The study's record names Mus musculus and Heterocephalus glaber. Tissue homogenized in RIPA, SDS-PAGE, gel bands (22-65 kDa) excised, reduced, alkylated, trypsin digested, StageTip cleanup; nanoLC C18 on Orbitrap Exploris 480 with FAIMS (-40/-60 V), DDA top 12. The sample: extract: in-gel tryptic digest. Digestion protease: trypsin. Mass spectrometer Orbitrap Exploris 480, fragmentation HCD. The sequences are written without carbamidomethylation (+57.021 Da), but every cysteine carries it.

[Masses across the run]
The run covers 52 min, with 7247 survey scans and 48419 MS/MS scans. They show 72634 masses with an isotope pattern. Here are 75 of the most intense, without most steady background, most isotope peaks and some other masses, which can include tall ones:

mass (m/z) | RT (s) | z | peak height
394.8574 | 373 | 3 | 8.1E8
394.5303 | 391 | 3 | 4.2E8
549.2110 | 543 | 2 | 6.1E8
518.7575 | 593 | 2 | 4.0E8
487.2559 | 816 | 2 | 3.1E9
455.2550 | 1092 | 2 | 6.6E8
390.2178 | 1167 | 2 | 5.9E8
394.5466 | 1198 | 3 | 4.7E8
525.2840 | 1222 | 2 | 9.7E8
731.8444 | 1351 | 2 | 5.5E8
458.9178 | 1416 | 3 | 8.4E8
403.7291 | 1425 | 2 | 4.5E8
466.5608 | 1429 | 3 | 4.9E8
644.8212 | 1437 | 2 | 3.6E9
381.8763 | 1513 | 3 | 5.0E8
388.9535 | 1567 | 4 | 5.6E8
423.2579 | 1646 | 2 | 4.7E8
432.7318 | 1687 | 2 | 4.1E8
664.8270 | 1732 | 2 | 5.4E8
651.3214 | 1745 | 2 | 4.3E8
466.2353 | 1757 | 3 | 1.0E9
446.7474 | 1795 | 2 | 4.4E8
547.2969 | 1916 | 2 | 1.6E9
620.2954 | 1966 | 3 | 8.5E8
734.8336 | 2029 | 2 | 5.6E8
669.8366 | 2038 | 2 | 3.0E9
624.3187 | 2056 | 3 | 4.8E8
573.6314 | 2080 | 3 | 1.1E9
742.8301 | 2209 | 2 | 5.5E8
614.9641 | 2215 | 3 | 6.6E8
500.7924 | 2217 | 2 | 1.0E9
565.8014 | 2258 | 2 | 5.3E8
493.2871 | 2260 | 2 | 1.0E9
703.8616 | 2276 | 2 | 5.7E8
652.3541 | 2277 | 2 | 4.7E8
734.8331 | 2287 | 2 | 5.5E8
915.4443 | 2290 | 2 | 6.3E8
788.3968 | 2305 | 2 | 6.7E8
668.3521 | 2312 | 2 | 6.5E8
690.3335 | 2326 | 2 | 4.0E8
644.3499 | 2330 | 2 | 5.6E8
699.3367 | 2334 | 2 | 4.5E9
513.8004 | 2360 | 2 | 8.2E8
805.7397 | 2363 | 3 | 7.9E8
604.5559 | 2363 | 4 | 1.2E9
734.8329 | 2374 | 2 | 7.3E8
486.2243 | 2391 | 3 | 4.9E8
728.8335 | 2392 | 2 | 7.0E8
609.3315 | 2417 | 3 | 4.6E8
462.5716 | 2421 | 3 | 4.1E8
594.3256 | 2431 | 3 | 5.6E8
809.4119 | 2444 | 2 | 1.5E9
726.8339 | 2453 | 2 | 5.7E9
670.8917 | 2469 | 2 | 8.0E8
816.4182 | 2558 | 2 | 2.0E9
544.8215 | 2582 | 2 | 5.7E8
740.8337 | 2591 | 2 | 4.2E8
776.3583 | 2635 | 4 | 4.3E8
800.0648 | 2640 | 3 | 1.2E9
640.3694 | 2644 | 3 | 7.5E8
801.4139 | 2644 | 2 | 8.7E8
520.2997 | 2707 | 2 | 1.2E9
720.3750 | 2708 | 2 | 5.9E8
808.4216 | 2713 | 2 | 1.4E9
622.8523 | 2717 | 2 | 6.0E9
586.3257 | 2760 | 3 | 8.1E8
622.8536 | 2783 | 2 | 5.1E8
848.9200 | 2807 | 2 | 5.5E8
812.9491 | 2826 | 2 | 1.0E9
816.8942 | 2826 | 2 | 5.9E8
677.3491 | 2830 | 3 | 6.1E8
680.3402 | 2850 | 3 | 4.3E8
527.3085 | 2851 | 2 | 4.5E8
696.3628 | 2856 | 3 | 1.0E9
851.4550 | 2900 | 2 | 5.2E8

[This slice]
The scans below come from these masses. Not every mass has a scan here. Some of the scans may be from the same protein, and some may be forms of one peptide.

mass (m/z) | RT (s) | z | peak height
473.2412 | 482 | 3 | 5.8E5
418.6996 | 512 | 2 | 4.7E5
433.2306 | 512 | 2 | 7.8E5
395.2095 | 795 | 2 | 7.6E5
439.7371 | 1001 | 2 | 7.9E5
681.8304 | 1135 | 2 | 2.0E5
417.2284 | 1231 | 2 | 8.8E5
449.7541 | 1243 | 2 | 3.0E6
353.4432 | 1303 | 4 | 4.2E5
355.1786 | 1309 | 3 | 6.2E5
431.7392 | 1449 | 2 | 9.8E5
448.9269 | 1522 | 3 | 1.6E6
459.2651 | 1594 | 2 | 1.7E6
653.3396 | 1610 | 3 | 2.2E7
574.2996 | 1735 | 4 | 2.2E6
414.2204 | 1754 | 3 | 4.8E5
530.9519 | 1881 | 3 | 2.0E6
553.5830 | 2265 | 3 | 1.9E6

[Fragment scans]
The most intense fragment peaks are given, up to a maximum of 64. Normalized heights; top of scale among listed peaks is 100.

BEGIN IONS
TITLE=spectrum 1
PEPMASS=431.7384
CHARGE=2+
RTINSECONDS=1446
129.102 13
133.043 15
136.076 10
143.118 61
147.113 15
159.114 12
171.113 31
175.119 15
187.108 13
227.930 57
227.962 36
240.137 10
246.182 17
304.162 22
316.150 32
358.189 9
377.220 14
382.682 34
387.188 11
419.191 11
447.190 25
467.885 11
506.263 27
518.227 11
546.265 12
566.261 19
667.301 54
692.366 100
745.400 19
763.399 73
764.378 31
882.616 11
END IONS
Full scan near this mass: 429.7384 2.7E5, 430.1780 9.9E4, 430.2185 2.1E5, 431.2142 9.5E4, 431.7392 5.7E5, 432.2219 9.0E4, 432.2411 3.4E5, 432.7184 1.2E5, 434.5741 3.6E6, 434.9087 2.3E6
Interpreted peaks:
- y1, 147.11
- y2, 246.18
- y3, 377.22
- y4, 506.26
- y6, 692.37
- y7, 763.40
- b2, 171.11
- y1-H2O, 129.10
- y7-H2O, 745.40
- b3-H2O, 240.14
- a2, 143.12
- int. SV-CO, 159.11
- int. SV, 187.11
- int. SVE, 316.15
- int. ASVE, 387.19
- int. SVEM, 447.19
Match: VASVEMVK (99%)

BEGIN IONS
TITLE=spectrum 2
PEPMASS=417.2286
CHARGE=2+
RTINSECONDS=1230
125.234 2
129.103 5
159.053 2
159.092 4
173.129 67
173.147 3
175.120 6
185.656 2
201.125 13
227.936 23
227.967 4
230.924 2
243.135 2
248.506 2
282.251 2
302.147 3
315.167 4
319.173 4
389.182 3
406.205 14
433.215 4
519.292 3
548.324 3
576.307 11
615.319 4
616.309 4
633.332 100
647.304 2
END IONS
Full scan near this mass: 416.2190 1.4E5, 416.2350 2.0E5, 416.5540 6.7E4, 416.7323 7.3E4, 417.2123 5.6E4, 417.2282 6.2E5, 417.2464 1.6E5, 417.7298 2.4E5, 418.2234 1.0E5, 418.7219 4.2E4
Interpreted peaks:
- y1, 175.12
- y3, 319.17
- y4, 406.21
- y5, 519.29
- y6, 576.31
- y7, 633.33
- b2, 201.13
- b4, 315.17
- y3-NH3, 302.15
- y4-NH3, 389.18
- y7-H2O, 615.32
- y7-NH3, 616.31
- a2, 173.13
Match: SLGGLSGSR (99%)

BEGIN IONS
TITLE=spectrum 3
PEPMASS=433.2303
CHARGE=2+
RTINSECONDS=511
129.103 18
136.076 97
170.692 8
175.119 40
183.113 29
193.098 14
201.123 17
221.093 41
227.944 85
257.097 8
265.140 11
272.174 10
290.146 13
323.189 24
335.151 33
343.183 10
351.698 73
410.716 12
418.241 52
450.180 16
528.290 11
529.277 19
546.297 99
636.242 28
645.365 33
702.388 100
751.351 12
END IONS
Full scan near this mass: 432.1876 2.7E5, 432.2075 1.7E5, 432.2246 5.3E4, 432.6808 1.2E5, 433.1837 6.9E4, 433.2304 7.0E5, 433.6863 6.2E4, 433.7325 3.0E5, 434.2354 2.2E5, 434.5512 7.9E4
Interpreted peaks:
- y1, 175.12
- y2, 290.15
- y3, 418.24
- y4, 546.30
- y5, 645.37
- y5++, 323.19
- y6, 702.39
- y6++, 351.70
- b2, 221.09
- y4-H2O, 528.29
- y4-NH3, 529.28
- y4-NH3++, 265.14
- y6-NH3++, 343.18
- a2, 193.10
- Imm-Y, 136.08
Match: YGVQKDR (99%)

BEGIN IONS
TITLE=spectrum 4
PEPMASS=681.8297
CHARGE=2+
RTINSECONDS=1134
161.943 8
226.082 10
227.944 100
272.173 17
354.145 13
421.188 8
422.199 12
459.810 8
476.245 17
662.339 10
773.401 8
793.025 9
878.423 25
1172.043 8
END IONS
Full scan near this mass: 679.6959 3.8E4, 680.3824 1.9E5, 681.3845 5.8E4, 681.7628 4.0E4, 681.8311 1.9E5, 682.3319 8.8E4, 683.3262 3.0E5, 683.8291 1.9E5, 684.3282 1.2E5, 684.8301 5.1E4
Interpreted peaks:
- y4, 476.25
- y6, 662.34
- y8, 878.42
- b2-H2O, 226.08
- b3-H2O, 354.15
Match: ENQLSESVSQNK (90%)

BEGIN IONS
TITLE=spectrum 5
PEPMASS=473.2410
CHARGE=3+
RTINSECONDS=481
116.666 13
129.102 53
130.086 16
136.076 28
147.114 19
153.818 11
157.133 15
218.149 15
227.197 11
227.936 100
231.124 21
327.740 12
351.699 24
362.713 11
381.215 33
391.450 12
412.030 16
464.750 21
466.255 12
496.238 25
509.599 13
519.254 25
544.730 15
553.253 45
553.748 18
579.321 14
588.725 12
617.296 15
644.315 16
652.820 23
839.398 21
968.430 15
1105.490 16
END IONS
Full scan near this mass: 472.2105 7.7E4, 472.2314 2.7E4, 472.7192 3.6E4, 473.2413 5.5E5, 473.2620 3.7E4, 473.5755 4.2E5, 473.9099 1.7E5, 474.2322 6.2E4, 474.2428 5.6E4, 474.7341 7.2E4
Interpreted peaks:
- y1, 147.11
- y2, 218.15
- y3, 381.22
- y4, 496.24
- y7, 839.40
- y8, 968.43
- y9, 1105.49
- y9++, 553.25
- y10++, 617.30
- y11++, 652.82
- b5, 579.32
- b9++, 519.25
- y1-H2O, 129.10
- y1-NH3, 130.09
- y9-NH3++, 544.73
- a2, 157.13
- Imm-Y, 136.08
Match: LAKHESQQDYAK (99%)

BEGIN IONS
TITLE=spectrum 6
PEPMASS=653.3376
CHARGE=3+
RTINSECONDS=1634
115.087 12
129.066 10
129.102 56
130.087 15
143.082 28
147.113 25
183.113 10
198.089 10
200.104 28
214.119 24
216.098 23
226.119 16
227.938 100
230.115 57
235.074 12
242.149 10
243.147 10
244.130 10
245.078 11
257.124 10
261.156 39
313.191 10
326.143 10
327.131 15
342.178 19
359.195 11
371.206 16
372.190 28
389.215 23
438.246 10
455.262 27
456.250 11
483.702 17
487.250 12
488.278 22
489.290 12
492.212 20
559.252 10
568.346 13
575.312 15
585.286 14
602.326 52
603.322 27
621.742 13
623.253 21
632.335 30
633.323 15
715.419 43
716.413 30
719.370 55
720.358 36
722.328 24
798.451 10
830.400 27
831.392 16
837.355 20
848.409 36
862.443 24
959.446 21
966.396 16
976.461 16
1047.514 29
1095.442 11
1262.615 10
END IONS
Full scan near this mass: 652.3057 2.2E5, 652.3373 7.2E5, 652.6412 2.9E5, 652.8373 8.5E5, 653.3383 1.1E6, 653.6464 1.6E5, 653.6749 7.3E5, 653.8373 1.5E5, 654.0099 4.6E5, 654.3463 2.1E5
Interpreted peaks: -
Match: not identified
Some peaks fit a peptide that may have been co-isolated: M[Oxidation]SMKEVDEQM[Oxidation]LNVQNK (3+, m/z 652.63): y1 147.11, b2 235.07, y2 261.16, y3 389.22, y5 602.33, b5 623.25, y7 862.44, b8 966.40

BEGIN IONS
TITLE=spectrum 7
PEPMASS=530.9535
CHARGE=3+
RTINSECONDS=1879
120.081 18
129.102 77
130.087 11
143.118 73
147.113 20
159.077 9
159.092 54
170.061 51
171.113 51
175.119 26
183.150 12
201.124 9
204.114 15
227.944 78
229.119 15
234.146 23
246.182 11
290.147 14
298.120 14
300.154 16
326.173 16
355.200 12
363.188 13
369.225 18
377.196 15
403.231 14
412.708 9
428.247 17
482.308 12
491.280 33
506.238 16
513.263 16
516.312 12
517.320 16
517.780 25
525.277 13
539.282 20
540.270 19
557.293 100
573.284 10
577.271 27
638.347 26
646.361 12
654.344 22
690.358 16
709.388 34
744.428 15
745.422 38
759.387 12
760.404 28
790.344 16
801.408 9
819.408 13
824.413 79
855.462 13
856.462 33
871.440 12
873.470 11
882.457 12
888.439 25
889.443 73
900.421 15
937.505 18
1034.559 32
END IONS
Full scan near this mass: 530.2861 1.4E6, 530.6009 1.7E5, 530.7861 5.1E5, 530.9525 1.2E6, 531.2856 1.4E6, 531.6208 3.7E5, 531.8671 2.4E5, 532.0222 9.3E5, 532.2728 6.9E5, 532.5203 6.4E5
Interpreted peaks:
- y1, 147.11
- y2, 234.15
- y3, 363.19
- y4, 491.28
- y5, 638.35
- y6, 709.39
- y6++, 355.20
- y7, 824.41
- y7++, 412.71
- y8, 937.51
- y9, 1034.56
- y9++, 517.78
- b4, 428.25
- b5, 557.29
- b6, 654.34
- b8, 882.46
- y1-H2O, 129.10
- y1-NH3, 130.09
- y10-H2O++, 573.28
- b5-H2O, 539.28
- b5-NH3, 540.27
- prec-NH3+++, 525.28
- int. AVE, 300.15
- int. PLN[Deamidated], 326.17
- Imm-F, 120.08
Match: KAVEEPLN[Deamidated]AFKESK (99%)

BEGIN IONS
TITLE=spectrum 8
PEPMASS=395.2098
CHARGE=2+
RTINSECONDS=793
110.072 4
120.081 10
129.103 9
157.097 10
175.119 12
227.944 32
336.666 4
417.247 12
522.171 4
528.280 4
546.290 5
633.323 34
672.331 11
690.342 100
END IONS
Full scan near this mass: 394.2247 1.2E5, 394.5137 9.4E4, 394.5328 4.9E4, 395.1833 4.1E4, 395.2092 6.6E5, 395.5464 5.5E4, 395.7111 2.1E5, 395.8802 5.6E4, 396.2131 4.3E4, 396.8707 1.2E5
Interpreted peaks:
- y1, 175.12
- y3, 417.25
- y4, 546.29
- y5, 633.32
- y6, 690.34
- b2, 157.10
- y4-H2O, 528.28
- y6-H2O, 672.33
- y6-H2O++, 336.67
- a2, 129.10
Match: VGSEIER (99%)

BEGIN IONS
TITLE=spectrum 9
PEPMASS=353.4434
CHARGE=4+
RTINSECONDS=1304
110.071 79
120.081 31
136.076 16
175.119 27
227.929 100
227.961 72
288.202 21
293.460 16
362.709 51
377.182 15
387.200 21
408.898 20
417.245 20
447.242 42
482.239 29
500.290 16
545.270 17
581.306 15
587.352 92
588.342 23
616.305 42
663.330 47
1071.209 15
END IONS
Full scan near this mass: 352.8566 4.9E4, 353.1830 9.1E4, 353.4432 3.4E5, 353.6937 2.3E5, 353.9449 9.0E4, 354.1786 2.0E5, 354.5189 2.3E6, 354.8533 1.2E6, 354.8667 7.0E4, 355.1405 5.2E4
Interpreted peaks:
- y1, 175.12
- y2, 288.20
- y3, 417.25
- y5, 587.35
- y6++, 362.71
- y11+++, 408.90
- y12+++, 447.24
- b5, 545.27
- b6, 616.31
- Imm-H, 110.07
Match: ADRTTAAHGLELR (99%)

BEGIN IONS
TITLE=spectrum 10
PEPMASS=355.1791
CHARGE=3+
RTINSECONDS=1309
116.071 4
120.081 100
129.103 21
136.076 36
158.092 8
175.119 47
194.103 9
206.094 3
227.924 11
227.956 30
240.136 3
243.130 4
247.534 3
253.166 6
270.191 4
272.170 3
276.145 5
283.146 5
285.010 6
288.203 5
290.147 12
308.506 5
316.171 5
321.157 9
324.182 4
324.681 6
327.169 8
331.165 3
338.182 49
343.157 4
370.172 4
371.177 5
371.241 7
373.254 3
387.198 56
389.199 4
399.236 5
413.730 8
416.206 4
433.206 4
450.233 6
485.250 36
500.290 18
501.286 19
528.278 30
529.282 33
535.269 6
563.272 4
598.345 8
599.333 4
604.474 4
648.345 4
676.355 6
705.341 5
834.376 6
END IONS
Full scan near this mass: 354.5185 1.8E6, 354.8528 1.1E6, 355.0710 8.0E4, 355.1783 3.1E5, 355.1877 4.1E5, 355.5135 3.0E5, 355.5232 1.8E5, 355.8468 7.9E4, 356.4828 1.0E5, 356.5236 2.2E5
Interpreted peaks:
- y1, 175.12
- y2, 338.18
- y3, 485.25
- y3++, 243.13
- y5, 705.34
- y6, 834.38
- b4, 416.21
- b5++, 290.15
- y1-NH3, 158.09
- y2-NH3, 321.16
- Imm-F, 120.08
- Imm-Y, 136.08
Match: TKEGYFYR (98%)

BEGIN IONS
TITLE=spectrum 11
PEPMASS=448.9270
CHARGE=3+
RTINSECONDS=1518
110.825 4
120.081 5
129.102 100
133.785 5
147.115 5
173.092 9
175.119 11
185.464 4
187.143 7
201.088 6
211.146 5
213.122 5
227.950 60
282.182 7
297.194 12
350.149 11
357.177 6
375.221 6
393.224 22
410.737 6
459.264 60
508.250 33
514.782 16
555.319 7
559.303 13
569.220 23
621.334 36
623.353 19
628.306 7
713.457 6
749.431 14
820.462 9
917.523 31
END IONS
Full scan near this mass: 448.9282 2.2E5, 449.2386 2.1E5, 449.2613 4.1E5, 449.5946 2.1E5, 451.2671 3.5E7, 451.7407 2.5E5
Interpreted peaks:
- y1, 175.12
- y3, 393.22
- y4, 508.25
- y5, 621.33
- y6, 749.43
- y6++, 375.22
- y7, 820.46
- y7++, 410.74
- y8, 917.52
- y8++, 459.26
- y10++, 559.30
- y11++, 623.35
- y9-H2O++, 514.78
- b2-NH3, 211.15
- b3-NH3, 282.18
- int. AE-CO, 173.09
- int. AE, 201.09
- int. PAK, 297.19
- Imm-F, 120.08
Match: VKAEPAKIDAFR (99%)

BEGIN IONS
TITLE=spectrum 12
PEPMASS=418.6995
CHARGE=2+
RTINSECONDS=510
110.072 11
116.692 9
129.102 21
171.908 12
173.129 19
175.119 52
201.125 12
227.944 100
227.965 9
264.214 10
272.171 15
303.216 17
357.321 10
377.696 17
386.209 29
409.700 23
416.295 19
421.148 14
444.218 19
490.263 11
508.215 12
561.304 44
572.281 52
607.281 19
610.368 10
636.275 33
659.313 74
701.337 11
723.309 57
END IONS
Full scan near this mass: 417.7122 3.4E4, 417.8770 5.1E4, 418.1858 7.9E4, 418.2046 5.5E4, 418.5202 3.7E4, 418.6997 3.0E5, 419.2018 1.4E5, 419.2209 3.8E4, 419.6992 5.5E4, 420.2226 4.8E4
Interpreted peaks:
- y1, 175.12
- y4, 508.22
- y6, 636.28
- y7, 723.31
- b2, 201.13
- b5, 386.21
- y4-CH4SO, 444.22
- y6-CH4SO, 572.28
- y7-CH4SO, 659.31
- a2, 173.13
- prec-H2O++, 409.70
Match: ISGAGM[Oxidation]ER (70%)

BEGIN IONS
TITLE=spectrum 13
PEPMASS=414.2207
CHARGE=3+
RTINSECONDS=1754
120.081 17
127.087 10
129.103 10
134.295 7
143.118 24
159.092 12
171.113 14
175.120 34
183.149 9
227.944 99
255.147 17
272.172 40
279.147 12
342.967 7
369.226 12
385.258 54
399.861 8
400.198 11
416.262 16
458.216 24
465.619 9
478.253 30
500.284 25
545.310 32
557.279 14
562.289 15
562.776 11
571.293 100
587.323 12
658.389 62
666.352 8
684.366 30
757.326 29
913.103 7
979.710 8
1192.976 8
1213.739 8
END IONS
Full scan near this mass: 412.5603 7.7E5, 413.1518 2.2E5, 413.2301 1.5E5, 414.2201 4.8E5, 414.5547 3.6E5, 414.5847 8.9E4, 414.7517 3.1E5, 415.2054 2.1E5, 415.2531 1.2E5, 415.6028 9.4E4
Interpreted peaks:
- y1, 175.12
- y2, 272.17
- y3, 385.26
- y4, 500.28
- y5, 587.32
- y6, 684.37
- y7++, 400.20
- y8++, 478.25
- y9++, 571.29
- b4, 557.28
- b4++, 279.15
- y2-NH3, 255.15
- y6-H2O, 666.35
- y9-H2O++, 562.29
- y9-NH3++, 562.78
- int. WRD, 458.22
- Imm-W, 159.09
Match: VWRDPSDLPR (99%)

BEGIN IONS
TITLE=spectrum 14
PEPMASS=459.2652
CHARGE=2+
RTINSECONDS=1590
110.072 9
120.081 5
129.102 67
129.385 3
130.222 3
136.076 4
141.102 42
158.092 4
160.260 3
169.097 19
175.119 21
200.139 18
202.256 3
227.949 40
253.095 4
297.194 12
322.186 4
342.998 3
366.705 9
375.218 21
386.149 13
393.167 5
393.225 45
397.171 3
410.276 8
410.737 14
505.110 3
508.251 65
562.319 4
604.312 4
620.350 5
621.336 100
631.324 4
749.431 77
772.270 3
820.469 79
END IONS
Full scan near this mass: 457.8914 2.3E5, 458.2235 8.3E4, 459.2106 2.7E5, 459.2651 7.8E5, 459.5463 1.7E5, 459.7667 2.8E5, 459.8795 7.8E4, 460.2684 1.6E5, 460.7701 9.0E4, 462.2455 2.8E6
Relative to scan 11, this peptide measures about 427.24 Da lighter. The peaks in common include that scan's y1, y3, y4, y5, y6, y6++, y7 and y7++.
Interpreted peaks:
- y1, 175.12
- y2, 322.19
- y3, 393.23
- y4, 508.25
- y5, 621.34
- y6, 749.43
- y6++, 375.22
- y7, 820.47
- y7++, 410.74
- b2, 169.10
- b3, 297.19
- b4, 410.28
- y1-NH3, 158.09
- y5-NH3, 604.31
- y6-NH3++, 366.71
- a2, 141.10
- int. AK, 200.14
- Imm-F, 120.08
Match: PAKIDAFR (99%)

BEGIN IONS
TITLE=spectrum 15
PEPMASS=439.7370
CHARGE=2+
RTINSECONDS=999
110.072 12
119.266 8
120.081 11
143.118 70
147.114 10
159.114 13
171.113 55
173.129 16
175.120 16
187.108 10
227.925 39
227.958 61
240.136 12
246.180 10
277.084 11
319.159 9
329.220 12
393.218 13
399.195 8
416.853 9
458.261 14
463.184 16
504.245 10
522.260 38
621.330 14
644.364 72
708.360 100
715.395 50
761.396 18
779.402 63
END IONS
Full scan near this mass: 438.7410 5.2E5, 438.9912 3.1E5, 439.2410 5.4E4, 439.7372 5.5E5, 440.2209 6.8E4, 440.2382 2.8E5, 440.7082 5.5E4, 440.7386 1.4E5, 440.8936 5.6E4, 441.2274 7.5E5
Against scan 1, the neutral mass is about 16.00 Da heavier. The peaks in common include scan 1's b2, y1 and y2. Moved by the same mass: scan 1's y3 to 393.22, y4 to 522.26, y6 to 708.36, y7 to 779.40.
Interpreted peaks:
- y1, 147.11
- y2, 246.18
- y3, 393.22
- y4, 522.26
- y5, 621.33
- y6, 708.36
- y7, 779.40
- b2, 171.11
- y3-CH4SO, 329.22
- y4-CH4SO, 458.26
- y4-H2O, 504.25
- y6-CH4SO, 644.36
- y7-H2O, 761.40
- b3-H2O, 240.14
- a2, 143.12
- int. SV-CO, 159.11
- int. SV, 187.11
- int. EM[Oxidation], 277.08
- int. SVEM[Oxidation], 463.18
Match: VASVEM[Oxidation]VK (99%)

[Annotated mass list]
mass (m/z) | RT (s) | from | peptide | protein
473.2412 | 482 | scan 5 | LAKHESQQDYAK | Cttn
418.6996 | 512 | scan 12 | ISGAGM[Oxidation]ER (uncertain) | Hnrnpm, if the peptide is right
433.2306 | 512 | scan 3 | YGVQKDR | Cttn
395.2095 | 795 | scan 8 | VGSEIER | Hnrnpm
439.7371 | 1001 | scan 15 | VASVEM[Oxidation]VK | Asns
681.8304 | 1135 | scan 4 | ENQLSESVSQNK | Rundc3b
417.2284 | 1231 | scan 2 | SLGGLSGSR | Rundc3b
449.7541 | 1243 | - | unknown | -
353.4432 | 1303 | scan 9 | ADRTTAAHGLELR | Asns
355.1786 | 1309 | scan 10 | TKEGYFYR | Asns
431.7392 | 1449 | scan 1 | VASVEMVK | Asns
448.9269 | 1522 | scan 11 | VKAEPAKIDAFR | Pgk1
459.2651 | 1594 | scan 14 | PAKIDAFR | Pgk1
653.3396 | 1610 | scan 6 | unknown | -
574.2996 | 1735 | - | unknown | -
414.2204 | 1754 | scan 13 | VWRDPSDLPR | Pnma8a
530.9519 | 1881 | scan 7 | KAVEEPLN[Deamidated]AFKESK | Cd47
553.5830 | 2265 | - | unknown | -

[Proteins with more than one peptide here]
- Scans 1, 9, 10 and 15: 3 peptides of Asparagine synthetase [glutamine-hydrolyzing] (Asns, Q61024, Mus musculus). These scans cover residues 196-203, 405-417 and 512-519 of its 561 residues.
- Scans 2 and 4: 2 peptides of RUN domain-containing protein 3B (Rundc3b, Q6PDC0, Mus musculus). These scans cover residues 5-13 and 278-289 of its 408 residues.
- Scans 3 and 5: 2 peptides of Src substrate cortactin (Cttn, Q60598, Mus musculus). These scans cover residues 293-304 and 310-316 of its 546 residues.
- Scans 11 and 14: 2 peptides of Phosphoglycerate kinase 1 (Pgk1, P09411, Mus musculus). These scans cover residues 140-151 of its 417 residues.